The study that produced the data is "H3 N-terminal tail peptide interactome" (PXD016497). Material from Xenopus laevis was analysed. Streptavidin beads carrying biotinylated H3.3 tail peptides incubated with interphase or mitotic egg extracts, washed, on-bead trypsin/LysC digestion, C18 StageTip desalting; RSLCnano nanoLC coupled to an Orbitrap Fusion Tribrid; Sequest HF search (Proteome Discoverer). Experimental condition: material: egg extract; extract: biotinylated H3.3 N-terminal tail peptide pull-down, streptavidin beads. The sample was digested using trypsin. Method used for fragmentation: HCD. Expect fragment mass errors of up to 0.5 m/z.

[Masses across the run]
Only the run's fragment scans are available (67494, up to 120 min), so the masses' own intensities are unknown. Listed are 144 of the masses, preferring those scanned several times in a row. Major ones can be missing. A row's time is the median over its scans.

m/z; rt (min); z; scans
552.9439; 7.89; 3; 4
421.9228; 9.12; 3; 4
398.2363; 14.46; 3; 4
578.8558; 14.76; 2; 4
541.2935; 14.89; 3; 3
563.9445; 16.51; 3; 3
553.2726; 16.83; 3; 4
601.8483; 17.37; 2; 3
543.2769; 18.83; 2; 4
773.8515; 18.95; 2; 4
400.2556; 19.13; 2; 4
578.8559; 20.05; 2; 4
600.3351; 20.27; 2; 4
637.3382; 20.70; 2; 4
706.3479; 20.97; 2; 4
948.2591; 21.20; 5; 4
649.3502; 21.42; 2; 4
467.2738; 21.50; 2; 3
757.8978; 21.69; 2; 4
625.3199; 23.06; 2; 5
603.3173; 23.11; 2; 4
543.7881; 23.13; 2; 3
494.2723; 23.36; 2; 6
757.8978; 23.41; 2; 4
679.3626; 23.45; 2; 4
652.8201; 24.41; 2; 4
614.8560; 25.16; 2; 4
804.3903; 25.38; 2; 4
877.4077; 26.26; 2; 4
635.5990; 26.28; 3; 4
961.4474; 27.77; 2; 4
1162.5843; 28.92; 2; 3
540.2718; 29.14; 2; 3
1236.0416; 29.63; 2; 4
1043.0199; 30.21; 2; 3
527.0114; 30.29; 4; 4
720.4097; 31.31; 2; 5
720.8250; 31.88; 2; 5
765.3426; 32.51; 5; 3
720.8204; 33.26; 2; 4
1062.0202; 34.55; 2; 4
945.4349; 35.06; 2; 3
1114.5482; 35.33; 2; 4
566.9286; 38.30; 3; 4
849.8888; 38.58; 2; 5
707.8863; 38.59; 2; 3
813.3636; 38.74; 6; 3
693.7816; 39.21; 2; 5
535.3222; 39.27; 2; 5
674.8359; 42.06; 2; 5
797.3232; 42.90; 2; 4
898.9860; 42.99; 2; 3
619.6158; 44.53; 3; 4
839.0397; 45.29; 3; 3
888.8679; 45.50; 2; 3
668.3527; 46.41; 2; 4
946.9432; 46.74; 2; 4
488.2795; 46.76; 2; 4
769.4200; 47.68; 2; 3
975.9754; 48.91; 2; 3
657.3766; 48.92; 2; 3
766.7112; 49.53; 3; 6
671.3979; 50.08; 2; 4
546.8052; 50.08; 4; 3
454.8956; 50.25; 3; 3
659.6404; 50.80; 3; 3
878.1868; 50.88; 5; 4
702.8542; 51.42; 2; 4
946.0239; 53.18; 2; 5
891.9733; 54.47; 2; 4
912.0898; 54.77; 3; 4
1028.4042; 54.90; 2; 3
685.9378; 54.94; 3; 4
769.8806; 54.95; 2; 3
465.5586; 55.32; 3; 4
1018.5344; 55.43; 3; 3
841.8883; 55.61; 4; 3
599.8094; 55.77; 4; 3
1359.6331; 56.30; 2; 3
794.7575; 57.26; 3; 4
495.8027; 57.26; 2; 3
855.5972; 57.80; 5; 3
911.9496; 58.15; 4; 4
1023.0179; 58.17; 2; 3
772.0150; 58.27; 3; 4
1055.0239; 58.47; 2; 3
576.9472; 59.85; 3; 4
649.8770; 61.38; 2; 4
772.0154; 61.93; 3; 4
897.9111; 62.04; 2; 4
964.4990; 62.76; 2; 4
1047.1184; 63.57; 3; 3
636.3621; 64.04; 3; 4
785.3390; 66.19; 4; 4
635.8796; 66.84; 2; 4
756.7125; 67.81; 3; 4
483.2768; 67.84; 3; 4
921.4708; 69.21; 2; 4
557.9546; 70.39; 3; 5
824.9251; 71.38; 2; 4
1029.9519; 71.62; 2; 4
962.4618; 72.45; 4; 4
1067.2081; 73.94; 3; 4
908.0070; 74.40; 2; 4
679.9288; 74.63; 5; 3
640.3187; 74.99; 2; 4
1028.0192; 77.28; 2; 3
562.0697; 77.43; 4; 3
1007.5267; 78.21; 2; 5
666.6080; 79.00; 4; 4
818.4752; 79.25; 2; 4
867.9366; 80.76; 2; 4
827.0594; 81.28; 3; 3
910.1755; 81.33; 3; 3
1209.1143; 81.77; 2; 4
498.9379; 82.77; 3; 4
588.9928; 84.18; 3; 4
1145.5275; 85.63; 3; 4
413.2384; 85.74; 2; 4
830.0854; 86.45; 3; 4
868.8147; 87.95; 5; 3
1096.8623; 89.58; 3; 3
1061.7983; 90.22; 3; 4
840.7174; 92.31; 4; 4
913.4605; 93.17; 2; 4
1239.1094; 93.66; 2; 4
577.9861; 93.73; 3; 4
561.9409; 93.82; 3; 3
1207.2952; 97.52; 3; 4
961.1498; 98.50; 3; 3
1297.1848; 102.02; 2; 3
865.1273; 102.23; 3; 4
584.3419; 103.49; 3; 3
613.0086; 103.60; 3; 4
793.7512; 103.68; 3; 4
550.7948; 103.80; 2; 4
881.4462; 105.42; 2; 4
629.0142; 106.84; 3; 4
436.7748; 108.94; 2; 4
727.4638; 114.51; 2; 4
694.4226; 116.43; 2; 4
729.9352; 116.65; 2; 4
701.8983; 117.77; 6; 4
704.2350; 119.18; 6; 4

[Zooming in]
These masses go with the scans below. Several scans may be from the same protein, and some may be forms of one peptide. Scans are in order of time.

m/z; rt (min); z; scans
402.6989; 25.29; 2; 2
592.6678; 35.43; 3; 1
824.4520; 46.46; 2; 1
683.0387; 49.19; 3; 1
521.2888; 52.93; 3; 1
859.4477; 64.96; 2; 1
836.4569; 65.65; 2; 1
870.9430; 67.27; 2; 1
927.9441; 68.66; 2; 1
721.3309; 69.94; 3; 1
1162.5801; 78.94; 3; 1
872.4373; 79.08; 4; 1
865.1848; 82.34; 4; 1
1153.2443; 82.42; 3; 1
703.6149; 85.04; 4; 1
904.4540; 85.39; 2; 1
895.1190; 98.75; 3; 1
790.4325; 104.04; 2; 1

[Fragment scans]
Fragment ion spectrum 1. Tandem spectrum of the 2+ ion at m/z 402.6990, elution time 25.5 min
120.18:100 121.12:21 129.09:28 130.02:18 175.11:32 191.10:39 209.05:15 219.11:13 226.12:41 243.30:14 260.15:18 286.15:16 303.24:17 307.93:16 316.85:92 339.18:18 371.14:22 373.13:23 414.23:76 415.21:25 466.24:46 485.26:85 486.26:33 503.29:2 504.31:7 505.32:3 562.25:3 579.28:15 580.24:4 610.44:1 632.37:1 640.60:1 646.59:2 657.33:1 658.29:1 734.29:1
Proposed peptide: not identified

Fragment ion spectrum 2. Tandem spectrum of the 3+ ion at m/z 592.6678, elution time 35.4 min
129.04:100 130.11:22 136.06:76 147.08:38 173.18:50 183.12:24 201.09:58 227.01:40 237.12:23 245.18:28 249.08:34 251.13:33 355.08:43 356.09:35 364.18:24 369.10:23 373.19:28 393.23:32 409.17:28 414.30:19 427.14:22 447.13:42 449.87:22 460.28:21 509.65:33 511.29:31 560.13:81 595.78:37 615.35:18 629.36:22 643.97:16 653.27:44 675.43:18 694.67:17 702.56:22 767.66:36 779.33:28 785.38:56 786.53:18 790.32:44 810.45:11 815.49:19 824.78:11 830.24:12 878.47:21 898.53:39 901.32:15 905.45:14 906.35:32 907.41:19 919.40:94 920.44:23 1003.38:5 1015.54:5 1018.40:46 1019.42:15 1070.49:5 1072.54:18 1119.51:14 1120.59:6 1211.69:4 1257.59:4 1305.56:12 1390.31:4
Proposed peptide: KLFTSDSVIGLKNPEK 0.99
Source protein: Coatomer subunit delta (XELAEV_18035401mg, A0A974HCE7)
Identified fragments: 129.04 is y1-H2O, 147.08 is y1, 373.19 is y3, 393.23 is y7²⁺, 449.87 is y8²⁺, 615.35 is y5, 643.97 is y12²⁺, 675.43 is b6-NH3, 694.67 is y13²⁺, 702.56 is b13²⁺, 767.66 is y14²⁺, 779.33 is b7, 785.38 is y7, 786.53 is y7 13C, 815.49 is b15²⁺ or y15-H2O²⁺, 824.78 is y15²⁺, 878.47 is b8, 898.53 is y8

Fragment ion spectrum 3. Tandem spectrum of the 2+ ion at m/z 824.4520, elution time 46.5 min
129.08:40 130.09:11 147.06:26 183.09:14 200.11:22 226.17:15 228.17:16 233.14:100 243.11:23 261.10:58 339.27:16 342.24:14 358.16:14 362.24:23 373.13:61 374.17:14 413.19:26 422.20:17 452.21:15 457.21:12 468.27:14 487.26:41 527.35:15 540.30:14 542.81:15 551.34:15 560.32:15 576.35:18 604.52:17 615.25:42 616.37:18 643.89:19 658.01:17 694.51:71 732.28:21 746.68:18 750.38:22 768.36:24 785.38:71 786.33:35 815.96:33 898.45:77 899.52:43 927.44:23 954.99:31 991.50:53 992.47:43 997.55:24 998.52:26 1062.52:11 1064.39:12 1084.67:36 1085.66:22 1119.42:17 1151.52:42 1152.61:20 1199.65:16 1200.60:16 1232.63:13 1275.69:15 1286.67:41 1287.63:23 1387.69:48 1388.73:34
Compared with scan 2, the neutral mass is about 128.09 Da lighter. Recurring here: scan 2's y1, y3, y5, y7, y8, y12²⁺ and y13²⁺. Moved by the same mass: scan 2's b8 to 750.38 (b7 here).
Proposed peptide: LFTSDSVIGLKNPEK 0.99
Source protein: Coatomer subunit delta (XELAEV_18035401mg, A0A974HCE7)
Identified fragments: 129.08 is y1-H2O, 147.06 is y1, 233.14 is a2, 243.11 is b2-H2O, 261.10 is b2, 362.24 is b3, 373.13 is y3, 374.17 is y3 13C, 487.26 is y4, 542.81 is y10²⁺, 615.25 is y5, 616.37 is y5 13C, 643.89 is y12²⁺, 694.51 is y13²⁺, 732.28 is b7-H2O, 750.38 is b7, 768.36 is y7-NH3 or y14²⁺, 785.38 is y7, 786.33 is y7 13C, 898.45 is y8, 899.52 is y8 13C, 997.55 is y9, 1084.67 is y10, 1085.66 is y10 13C, 1199.65 is y11, 1275.69 is b12, 1286.67 is y12, 1287.63 is y12 13C, 1387.69 is y13, 1388.73 is y13 13C

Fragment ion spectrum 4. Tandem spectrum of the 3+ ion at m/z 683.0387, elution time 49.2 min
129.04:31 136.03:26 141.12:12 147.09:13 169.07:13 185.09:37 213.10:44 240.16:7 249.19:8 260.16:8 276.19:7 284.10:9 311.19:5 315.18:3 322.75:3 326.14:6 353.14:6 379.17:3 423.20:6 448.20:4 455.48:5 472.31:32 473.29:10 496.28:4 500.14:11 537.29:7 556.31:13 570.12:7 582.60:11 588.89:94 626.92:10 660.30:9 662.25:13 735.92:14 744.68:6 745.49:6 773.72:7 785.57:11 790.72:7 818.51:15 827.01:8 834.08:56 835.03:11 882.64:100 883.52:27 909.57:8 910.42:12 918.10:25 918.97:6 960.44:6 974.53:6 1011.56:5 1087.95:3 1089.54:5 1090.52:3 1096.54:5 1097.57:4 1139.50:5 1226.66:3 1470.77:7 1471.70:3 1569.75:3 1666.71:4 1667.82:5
Proposed peptide: VLAPPVNMESVHLRVEEK 0.99
Source protein: Coatomer subunit delta (XELAEV_18035401mg, A0A974HCE7)
Identified fragments: 129.04 is y1-H2O, 147.09 is y1, 185.09 is a2, 213.10 is b2, 276.19 is y2, 284.10 is b3, 556.31 is y14³⁺, 588.89 is y15³⁺, 660.30 is y5, 735.92 is y12²⁺, 785.57 is y13²⁺, 834.08 is y14²⁺, 882.64 is y15²⁺, 910.42 is y7, 918.10 is y16²⁺, 974.53 is y17²⁺, 1096.54 is y9, 1097.57 is y9 13C, 1470.77 is y12, 1471.70 is y12 13C, 1569.75 is y13, 1666.71 is y14, 1667.82 is y14 13C

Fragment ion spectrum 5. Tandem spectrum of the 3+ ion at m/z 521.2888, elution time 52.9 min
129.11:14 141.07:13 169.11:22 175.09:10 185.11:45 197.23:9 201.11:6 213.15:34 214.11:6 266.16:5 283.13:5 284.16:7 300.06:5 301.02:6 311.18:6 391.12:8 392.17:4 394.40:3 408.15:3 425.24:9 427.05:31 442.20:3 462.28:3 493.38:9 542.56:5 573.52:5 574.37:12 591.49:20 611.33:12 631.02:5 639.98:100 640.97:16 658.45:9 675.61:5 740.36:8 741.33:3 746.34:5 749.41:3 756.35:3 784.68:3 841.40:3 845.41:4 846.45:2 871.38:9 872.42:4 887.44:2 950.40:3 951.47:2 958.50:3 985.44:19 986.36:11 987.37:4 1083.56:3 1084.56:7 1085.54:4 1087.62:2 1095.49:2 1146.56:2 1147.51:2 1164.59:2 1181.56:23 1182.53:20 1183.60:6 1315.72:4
Compared with scan 4, the neutral mass is about 485.25 Da lighter. Shared peaks include scan 4's b2 and b3. Moved by the same mass, divided by the ion's charge: that scan's y5 to 175.09 (y1 here), y7 to 425.24 (y3 here), y9 to 611.33 (y5 here), y12 to 985.44 (y8 here), y12²⁺ to 493.38 (y8²⁺ here).
Proposed peptide: VLAPPVNMESVHLR 0.99
Source protein: Coatomer subunit delta (XELAEV_18035401mg, A0A974HCE7)
Identified fragments: 175.09 is y1, 185.11 is a2, 213.15 is b2, 266.16 is b3-H2O, 284.16 is b3, 425.24 is y3, 427.05 is y11³⁺, 493.38 is y8²⁺, 591.49 is y10²⁺, 611.33 is y5, 639.98 is y11²⁺, 675.61 is y12²⁺, 740.36 is y6, 741.33 is y6 13C, 871.38 is y7, 872.42 is y7 13C, 951.47 is b9, 985.44 is y8, 986.36 is y8 13C, 1084.56 is y9, 1085.54 is y9 13C, 1181.56 is y10, 1182.53 is y10 13C

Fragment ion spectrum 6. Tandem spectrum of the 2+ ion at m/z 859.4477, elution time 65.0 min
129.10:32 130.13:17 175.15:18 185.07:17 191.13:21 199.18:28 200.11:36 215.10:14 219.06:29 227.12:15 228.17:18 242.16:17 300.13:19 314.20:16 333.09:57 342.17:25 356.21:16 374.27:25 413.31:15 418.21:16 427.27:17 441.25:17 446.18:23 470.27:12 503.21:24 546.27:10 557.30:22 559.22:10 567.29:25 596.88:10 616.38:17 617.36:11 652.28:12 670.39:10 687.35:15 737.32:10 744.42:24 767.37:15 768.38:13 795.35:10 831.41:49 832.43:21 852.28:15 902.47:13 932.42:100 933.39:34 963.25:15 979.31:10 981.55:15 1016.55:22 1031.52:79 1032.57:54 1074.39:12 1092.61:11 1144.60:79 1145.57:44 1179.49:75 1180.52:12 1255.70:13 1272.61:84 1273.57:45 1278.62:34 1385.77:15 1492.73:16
Proposed peptide: SMNIQLVTSQIEAQR 0.99
Source protein: THO complex subunit 4-B (alyref-b, Q6GLW1)
Identified fragments: 175.15 is y1, 191.13 is a2, 219.06 is b2, 333.09 is b3, 356.21 is y3-H2O, 374.27 is y3, 418.21 is a4, 446.18 is b4, 503.21 is y4, 546.27 is a5, 557.30 is b5-NH3, 616.38 is y5, 670.39 is b6-NH3, 687.35 is b6, 744.42 is y6, 831.41 is y7, 832.43 is y7 13C, 932.42 is y8, 933.39 is y8 13C, 1031.52 is y9, 1032.57 is y9 13C, 1144.60 is y10, 1145.57 is y10 13C, 1272.61 is y11, 1273.57 is y11 13C, 1385.77 is y12

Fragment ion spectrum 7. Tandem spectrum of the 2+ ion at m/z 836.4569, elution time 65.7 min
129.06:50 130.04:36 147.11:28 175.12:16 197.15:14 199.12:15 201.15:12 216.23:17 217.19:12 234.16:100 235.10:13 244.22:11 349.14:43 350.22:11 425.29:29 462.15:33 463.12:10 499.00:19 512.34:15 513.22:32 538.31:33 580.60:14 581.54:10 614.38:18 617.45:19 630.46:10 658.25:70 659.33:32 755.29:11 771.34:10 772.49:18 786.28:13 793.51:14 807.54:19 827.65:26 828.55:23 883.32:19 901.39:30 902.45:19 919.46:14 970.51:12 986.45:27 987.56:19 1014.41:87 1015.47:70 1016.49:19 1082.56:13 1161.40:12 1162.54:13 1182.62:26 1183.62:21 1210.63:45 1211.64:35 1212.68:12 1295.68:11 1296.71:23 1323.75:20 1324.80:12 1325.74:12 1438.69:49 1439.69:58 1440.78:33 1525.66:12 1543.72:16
Proposed peptide: RNTLEWTLPVIDSK 0.99
Source protein: Coatomer subunit delta (XELAEV_18035401mg, A0A974HCE7)
Identified fragments: 129.06 is a1, 147.11 is y1, 234.16 is y2, 349.14 is y3, 350.22 is y3 13C, 462.15 is y4, 463.12 is y4 13C, 614.38 is b5, 658.25 is y6, 659.33 is y6 13C, 771.34 is y7, 827.65 is precursor-H2O²⁺, 883.32 is b7-H2O, 901.39 is b7, 902.45 is b7 13C, 986.45 is a8, 1014.41 is b8, 1015.47 is b8 13C, 1182.62 is a10, 1210.63 is b10, 1211.64 is b10 13C, 1295.68 is a11, 1323.75 is b11, 1324.80 is b11 13C, 1438.69 is b12, 1525.66 is b13

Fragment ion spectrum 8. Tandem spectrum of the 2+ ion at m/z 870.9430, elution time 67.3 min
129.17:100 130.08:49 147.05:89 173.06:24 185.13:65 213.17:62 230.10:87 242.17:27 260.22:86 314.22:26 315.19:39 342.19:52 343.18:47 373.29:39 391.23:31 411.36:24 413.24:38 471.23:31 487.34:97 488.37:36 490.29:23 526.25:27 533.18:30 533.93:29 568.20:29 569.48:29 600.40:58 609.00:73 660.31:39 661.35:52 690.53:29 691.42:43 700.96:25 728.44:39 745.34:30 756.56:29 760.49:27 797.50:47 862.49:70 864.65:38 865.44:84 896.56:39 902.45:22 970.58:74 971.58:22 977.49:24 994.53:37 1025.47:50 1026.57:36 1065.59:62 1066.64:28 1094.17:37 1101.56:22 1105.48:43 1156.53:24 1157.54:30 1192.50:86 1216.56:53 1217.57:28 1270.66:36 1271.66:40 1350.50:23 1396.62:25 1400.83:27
Proposed peptide: DGGLQNMEVHGLVMLK 0.99
Source protein: Coatomer subunit delta (XELAEV_18035401mg, A0A974HCE7)
Identified fragments: 129.17 is y1-H2O, 147.05 is y1, 173.06 is b2, 230.10 is b3, 242.17 is y2-H2O, 260.22 is y2, 315.19 is a4, 373.29 is y3-H2O, 391.23 is y3, 471.23 is b5, 490.29 is y4, 568.20 is b6-NH3, 660.31 is y6, 756.56 is y13²⁺, 797.50 is y7, 896.56 is y8, 1025.47 is y9, 1026.57 is y9 13C, 1156.53 is y10, 1270.66 is y11

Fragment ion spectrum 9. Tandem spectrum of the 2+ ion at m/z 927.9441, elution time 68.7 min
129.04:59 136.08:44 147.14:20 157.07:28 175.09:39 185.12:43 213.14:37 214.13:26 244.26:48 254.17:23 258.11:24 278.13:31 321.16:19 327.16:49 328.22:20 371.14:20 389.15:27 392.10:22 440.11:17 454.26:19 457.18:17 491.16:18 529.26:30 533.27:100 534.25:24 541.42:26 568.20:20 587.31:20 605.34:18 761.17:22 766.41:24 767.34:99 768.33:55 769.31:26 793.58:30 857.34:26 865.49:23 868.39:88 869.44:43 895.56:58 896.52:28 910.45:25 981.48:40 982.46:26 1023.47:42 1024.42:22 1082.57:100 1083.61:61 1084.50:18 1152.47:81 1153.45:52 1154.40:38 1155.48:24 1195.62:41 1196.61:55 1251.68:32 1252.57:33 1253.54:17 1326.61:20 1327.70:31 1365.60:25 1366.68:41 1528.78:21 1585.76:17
Proposed peptide: IVNYNVEQECNNFLR 0.99
Source protein: WASH complex subunit 5 (washc5.S, A0A1L8FTZ2)
Identified fragments: 136.08 is imm. Y, 157.07 is y1-H2O, 175.09 is y1, 185.12 is a2, 213.14 is b2, 327.16 is b3, 587.31 is b5-NH3, 766.41 is y6, 895.56 is y7, 896.52 is y7 13C, 1023.47 is y8, 1024.42 is y8 13C, 1152.47 is y9, 1153.45 is y9 13C, 1251.68 is y10, 1365.60 is y11, 1528.78 is y12

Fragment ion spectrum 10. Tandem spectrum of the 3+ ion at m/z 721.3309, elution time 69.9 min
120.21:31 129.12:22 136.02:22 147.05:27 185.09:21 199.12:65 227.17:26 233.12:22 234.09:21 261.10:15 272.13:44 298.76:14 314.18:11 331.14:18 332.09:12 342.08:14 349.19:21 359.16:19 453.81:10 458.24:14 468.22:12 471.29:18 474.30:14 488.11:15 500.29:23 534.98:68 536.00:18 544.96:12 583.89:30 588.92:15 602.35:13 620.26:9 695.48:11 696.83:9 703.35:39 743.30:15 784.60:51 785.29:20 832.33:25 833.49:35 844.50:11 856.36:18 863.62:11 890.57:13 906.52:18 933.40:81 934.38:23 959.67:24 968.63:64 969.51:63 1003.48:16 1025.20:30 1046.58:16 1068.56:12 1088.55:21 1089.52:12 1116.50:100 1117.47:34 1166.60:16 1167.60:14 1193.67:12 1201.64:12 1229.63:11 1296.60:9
Proposed peptide: none found

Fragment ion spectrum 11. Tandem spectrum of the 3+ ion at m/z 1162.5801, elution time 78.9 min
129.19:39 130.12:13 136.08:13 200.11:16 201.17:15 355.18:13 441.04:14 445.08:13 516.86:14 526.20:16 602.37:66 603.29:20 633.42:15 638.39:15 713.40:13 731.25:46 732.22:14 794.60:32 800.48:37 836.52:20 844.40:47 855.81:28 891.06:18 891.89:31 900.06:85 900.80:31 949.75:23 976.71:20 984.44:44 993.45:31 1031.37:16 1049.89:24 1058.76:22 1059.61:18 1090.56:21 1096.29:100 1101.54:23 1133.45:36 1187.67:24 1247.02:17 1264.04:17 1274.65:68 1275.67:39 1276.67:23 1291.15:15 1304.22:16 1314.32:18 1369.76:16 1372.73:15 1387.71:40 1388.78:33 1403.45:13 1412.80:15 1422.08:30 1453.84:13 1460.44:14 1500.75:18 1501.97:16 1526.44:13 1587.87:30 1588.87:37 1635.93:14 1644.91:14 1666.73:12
Proposed peptide: KAPGFGGFGSSGGSSMSNNAVSLISETIIEPEKTK isolated at M+1 0.75; or KAPGFGGFGSSGGSSMSN(+0.98)NAVSLISETIIEPEKTK 0.10; or KAPGFGGFGSSGGSSMSNN(+0.98)AVSLISETIIEPEKTK 0.05
Source protein: a variant or close relative of Coatomer subunit delta (XELAEV_18035401mg, A0A974HCE7)
Identified fragments (first sequence): 200.11 is b2, 526.20 is b12²⁺, 602.37 is y5, 603.29 is y5 13C, 713.40 is y6-H2O, 731.25 is y6, 732.22 is y6 13C, 794.60 is y14²⁺, 844.40 is y7, 855.81 is b19-NH3²⁺ or b19-H2O²⁺, 891.06 is b20-H2O²⁺, 900.06 is b20²⁺, 949.75 is b21²⁺, 976.71 is y29³⁺, 993.45 is b11 or y18²⁺, 1049.89 is b23²⁺, 1096.29 is y33³⁺, 1187.67 is y10, 1247.02 is y24²⁺, 1274.65 is y11, 1275.67 is y11 13C, 1369.76 is y12-H2O, 1387.71 is y12, 1388.78 is y12 13C, 1500.75 is y13, 1587.87 is y14

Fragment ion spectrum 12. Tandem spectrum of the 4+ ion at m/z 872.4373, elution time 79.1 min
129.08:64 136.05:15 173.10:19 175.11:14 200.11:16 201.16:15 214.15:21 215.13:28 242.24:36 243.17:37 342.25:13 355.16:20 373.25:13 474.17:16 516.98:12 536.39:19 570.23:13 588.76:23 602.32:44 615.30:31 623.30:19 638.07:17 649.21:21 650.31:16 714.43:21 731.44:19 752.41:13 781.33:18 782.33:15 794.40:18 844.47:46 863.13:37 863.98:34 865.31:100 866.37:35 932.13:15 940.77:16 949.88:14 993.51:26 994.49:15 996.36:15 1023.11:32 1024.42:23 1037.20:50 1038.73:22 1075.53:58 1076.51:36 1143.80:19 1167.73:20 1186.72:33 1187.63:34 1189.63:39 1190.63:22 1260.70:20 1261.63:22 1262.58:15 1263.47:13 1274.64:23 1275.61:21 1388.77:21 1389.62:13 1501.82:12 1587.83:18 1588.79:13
Proposed peptide: KAPGFGGFGSSGGSSMSNNAVSLISETIIEPEKTK isolated at M+2 0.75; or KAPGFGGFGSSGGSSMSNN(+0.98)AVSLISETIIEPEKTK isolated at M+1 0.05; or KAPGFGGFGSSGGSSMSN(+0.98)NAVSLISETIIEPEKTK isolated at M+1 0.05
Source protein: a variant or close relative of Coatomer subunit delta (XELAEV_18035401mg, A0A974HCE7)
Identified fragments (first sequence): 129.08 is y1-H2O, 200.11 is b2, 602.32 is y5, 615.30 is b7, 638.07 is y11²⁺, 714.43 is y6-NH3, 731.44 is y6, 794.40 is y14²⁺, 844.47 is y7, 949.88 is b21²⁺, 993.51 is b11 or y18²⁺, 1037.20 is y19²⁺, 1187.63 is y10, 1189.63 is y22²⁺, 1274.64 is y11, 1275.61 is y11 13C, 1587.83 is y14, 1588.79 is y14 13C

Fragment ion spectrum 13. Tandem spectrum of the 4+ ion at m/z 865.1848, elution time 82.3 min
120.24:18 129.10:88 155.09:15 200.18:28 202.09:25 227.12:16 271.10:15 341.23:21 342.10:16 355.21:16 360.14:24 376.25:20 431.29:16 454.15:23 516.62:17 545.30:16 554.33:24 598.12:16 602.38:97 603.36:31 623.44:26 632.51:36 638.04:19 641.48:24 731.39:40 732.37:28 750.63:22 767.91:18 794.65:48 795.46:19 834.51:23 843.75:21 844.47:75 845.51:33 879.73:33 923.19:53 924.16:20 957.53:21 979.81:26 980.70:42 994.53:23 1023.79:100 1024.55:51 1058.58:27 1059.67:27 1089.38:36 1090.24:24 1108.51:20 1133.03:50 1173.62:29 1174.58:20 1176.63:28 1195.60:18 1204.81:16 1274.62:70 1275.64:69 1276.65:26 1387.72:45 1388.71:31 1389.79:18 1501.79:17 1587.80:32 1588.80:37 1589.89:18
Proposed peptide: KAPGFGGFGSSGGSSMSNSAVSLITDTIIEPEKTK 0.99
Source protein: Coatomer subunit delta (XELAEV_18035401mg, A0A974HCE7)
Identified fragments: 129.10 is y1-H2O, 200.18 is b2, 376.25 is y3, 554.33 is b13²⁺, 602.38 is y5, 603.36 is y5 13C, 638.04 is y11²⁺, 641.48 is b15²⁺, 731.39 is y6, 750.63 is b17²⁺, 794.65 is y14²⁺, 844.47 is y7, 845.51 is y7 13C, 923.19 is y17²⁺, 957.53 is y8, 979.81 is b22²⁺ or y18²⁺, 1023.79 is y19²⁺, 1058.58 is y9, 1089.38 is y20²⁺, 1133.03 is y21²⁺, 1173.62 is y10, 1174.58 is y10 13C, 1195.60 is y23-H2O²⁺, 1204.81 is y23²⁺, 1274.62 is y11, 1275.64 is y11 13C, 1387.72 is y12, 1388.71 is y12 13C, 1587.80 is y14, 1588.80 is y14 13C

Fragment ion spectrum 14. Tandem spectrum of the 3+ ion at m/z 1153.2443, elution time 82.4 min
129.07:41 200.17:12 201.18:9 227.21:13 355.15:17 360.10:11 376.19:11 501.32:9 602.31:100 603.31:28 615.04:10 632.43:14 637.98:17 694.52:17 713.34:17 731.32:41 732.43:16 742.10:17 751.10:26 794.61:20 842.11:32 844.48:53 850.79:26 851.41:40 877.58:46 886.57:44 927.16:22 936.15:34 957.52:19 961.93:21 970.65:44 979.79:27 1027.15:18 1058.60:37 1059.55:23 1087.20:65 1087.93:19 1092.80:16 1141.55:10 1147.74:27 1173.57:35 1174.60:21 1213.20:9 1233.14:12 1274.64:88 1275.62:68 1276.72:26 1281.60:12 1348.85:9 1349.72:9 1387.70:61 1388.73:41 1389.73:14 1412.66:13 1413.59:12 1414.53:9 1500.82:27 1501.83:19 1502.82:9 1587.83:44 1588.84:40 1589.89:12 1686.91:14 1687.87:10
The same neutral mass as scan 13, at another charge and at about the same time. Shared peaks include that scan's y8, y9, y10, y11, y11²⁺, y12, y14 and y14²⁺.
Proposed peptide: KAPGFGGFGSSGGSSMSNSAVSLITDTIIEPEKTK 0.99
Source protein: Coatomer subunit delta (XELAEV_18035401mg, A0A974HCE7)
Identified fragments: 129.07 is y1-H2O, 200.17 is b2, 376.19 is y3, 501.32 is b5, 602.31 is y5, 603.31 is y5 13C, 637.98 is y11²⁺, 694.52 is y12²⁺, 713.34 is y6-H2O, 731.32 is y6, 732.43 is y6 13C, 751.10 is y13²⁺, 794.61 is y14²⁺, 844.48 is y7, 850.79 is b19²⁺, 877.58 is b20-H2O²⁺, 886.57 is b20²⁺, 936.15 is b21²⁺, 957.52 is y8, 979.79 is b22²⁺ or y18²⁺, 1027.15 is b23-H2O²⁺, 1058.60 is y9, 1059.55 is y9 13C, 1087.20 is y33³⁺, 1092.80 is b24²⁺, 1173.57 is y10, 1174.60 is y10 13C, 1233.14 is y24²⁺, 1274.64 is y11, 1275.62 is y11 13C, 1281.60 is b15, 1348.85 is y27²⁺, 1387.70 is y12, 1388.73 is y12 13C, 1412.66 is b16, 1413.59 is b16 13C, 1500.82 is y13, 1501.83 is y13 13C, 1587.83 is y14, 1588.84 is y14 13C, 1686.91 is y15, 1687.87 is y15 13C

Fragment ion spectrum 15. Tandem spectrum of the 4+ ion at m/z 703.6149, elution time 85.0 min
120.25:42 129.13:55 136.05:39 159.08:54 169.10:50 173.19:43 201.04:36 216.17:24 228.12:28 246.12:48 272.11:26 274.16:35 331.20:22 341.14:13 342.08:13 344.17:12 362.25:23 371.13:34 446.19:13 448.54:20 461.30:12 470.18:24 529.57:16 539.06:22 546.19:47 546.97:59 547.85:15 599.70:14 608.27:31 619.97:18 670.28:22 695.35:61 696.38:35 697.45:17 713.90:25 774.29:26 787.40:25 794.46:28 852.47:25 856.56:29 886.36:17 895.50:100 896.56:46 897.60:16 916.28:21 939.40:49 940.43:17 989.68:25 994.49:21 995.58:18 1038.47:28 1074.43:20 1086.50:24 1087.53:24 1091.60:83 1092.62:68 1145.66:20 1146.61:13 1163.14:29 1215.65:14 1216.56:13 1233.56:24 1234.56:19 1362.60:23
Proposed peptide: TGSLEFSIAGHPNDFFPVTVSFVSKK 0.99
Source protein: Coatomer subunit delta (XELAEV_18035401mg, A0A974HCE7)
Identified fragments: 120.25 is imm. F, 129.13 is y1-H2O, 159.08 is b2, 228.12 is b3-H2O, 246.12 is b3, 331.20 is a4, 341.14 is b4-H2O, 344.17 is y3-H2O, 362.25 is y3, 461.30 is y4, 470.18 is b5-H2O, 539.06 is y14³⁺, 608.27 is y5, 619.97 is y11²⁺, 695.35 is y6, 696.38 is y6 13C, 713.90 is b14²⁺, 787.40 is b15²⁺, 794.46 is y7, 856.56 is y15²⁺, 895.50 is y8, 896.56 is y8 13C, 994.49 is y9, 1091.60 is y10, 1092.62 is y10 13C

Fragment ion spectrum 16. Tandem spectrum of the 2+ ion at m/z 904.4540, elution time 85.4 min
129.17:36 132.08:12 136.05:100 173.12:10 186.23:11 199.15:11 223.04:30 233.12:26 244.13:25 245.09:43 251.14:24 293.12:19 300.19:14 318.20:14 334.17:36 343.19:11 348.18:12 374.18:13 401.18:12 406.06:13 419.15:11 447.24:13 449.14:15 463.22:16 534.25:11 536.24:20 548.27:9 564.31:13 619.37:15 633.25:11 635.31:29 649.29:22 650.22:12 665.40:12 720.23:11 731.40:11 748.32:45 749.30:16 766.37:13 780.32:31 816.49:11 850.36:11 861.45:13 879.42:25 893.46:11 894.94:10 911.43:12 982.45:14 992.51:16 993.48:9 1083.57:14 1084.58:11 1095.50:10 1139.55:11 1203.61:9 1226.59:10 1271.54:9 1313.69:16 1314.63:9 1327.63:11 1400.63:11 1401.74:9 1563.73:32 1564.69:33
Proposed peptide: YSTETSFLVDKYEIL 0.99
Source protein: a variant or close relative of Coatomer subunit delta (XELAEV_18035401mg, A0A974HCE7)
Identified fragments: 132.08 is y1, 223.04 is a2, 233.12 is b2-H2O, 245.09 is y2, 251.14 is b2, 334.17 is b3-H2O, 374.18 is y3, 463.22 is b4-H2O, 665.40 is y5, 780.32 is y6, 861.45 is y7-H2O, 879.42 is y7, 911.43 is b8-H2O, 992.51 is y8, 993.48 is y8 13C, 1139.55 is y9, 1226.59 is y10, 1271.54 is b11, 1327.63 is y11, 1563.73 is b13, 1564.69 is b13 13C

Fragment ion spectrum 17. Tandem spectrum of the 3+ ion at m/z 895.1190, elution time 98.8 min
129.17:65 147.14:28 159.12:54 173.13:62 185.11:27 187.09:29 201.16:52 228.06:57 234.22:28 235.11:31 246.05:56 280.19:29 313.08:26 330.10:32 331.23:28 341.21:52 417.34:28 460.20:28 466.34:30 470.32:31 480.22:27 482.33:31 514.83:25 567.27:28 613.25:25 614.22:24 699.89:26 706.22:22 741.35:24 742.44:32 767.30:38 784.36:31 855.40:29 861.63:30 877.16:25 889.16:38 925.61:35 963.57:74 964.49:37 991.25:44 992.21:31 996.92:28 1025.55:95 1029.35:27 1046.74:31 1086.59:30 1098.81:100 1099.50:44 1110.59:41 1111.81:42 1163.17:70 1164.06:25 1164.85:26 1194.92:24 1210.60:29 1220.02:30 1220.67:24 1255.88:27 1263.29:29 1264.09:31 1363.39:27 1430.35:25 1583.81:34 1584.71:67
Compared with scan 15, this peptide measures about 128.10 Da lighter. Shared peaks include scan 15's b2 and b3. Shifted by that mass: that scan's y3 to 234.22 (y2 here), y5 to 480.22 (y4 here), y6 to 567.27 (y5 here), y8 to 767.30 (y7 here), y10 to 963.57 (y9 here).
Proposed peptide: TGSLEFSIAGHPNDFFPVTVSFVSK 0.99
Source protein: Coatomer subunit delta (XELAEV_18035401mg, A0A974HCE7)
Identified fragments: 129.17 is y1-H2O, 147.14 is y1, 159.12 is b2, 228.06 is b3-H2O, 234.22 is y2, 246.05 is b3, 341.21 is b4-H2O, 460.20 is a5, 480.22 is y4, 482.33 is y9²⁺ or b10²⁺, 567.27 is y5, 767.30 is y7, 889.16 is precursor-H2O³⁺, 963.57 is y9, 964.49 is y9 13C, 1098.81 is y20²⁺, 1110.59 is y10, 1163.17 is y21²⁺, 1210.60 is y22-H2O²⁺, 1220.02 is y22²⁺, 1263.29 is y23²⁺, 1583.81 is y14

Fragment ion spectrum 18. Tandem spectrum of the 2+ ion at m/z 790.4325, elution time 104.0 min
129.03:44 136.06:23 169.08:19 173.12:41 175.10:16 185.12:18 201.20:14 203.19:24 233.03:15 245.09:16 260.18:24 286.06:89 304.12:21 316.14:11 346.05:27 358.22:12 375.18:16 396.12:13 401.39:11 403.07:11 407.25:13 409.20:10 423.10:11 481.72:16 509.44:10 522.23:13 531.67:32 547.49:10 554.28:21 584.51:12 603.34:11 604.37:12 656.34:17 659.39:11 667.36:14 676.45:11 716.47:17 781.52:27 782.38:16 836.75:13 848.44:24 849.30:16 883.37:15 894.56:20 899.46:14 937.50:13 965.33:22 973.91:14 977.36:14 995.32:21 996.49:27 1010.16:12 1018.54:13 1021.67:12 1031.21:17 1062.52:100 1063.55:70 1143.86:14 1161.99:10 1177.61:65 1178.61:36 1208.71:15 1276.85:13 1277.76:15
Proposed peptide: ATMVDPAINLFFIK 0.99
Source protein: Pre-mRNA-splicing regulator WTAP (wtap, Q4KLT6)
Identified fragments: 129.03 is y1-H2O, 173.12 is b2, 260.18 is y2, 286.06 is b3-H2O, 304.12 is b3, 375.18 is a4, 403.07 is b4, 407.25 is y3, 531.67 is y9²⁺, 554.28 is y4, 667.36 is y5, 894.56 is y7, 1062.52 is y9, 1063.55 is y9 13C, 1177.61 is y10, 1178.61 is y10 13C, 1276.85 is y11

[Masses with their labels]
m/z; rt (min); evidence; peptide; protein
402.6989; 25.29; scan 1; unknown; -
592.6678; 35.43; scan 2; KLFTSDSVIGLKNPEK; Coatomer subunit delta (A0A974HCE7)
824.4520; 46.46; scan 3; LFTSDSVIGLKNPEK; Coatomer subunit delta (A0A974HCE7)
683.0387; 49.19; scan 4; VLAPPVNMESVHLRVEEK; Coatomer subunit delta (A0A974HCE7)
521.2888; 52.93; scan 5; VLAPPVNMESVHLR; Coatomer subunit delta (A0A974HCE7)
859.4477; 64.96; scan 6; SMNIQLVTSQIEAQR; alyref-b
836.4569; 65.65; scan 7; RNTLEWTLPVIDSK; Coatomer subunit delta (A0A974HCE7)
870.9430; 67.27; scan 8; DGGLQNMEVHGLVMLK; Coatomer subunit delta (A0A974HCE7)
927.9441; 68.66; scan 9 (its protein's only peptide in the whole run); IVNYNVEQECNNFLR; washc5.S (rests on one peptide)
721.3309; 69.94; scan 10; unknown; -
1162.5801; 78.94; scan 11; KAPGFGGFGSSGGSSMSNNAVSLISETIIEPEKTK isolated at M+1 (uncertain); a variant or close relative of Coatomer subunit delta (A0A974HCE7)
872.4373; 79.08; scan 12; KAPGFGGFGSSGGSSMSNNAVSLISETIIEPEKTK isolated at M+2 (uncertain); a variant or close relative of Coatomer subunit delta (A0A974HCE7)
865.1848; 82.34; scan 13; KAPGFGGFGSSGGSSMSNSAVSLITDTIIEPEKTK; Coatomer subunit delta (A0A974HCE7)
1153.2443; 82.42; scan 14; KAPGFGGFGSSGGSSMSNSAVSLITDTIIEPEKTK; Coatomer subunit delta (A0A974HCE7)
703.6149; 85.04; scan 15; TGSLEFSIAGHPNDFFPVTVSFVSKK; Coatomer subunit delta (A0A974HCE7)
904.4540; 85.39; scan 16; YSTETSFLVDKYEIL; a variant or close relative of Coatomer subunit delta (A0A974HCE7)
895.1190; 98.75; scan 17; TGSLEFSIAGHPNDFFPVTVSFVSK; Coatomer subunit delta (A0A974HCE7)
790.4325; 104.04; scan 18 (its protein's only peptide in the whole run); ATMVDPAINLFFIK; wtap (rests on one peptide)

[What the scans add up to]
- Scans 2, 3, 4, 5, 7, 8, 11, 12, 13, 14, 15, 16 and 17: 11 peptides of Coatomer subunit delta (XELAEV_18035401mg, A0A974HCE7) or of its close relatives.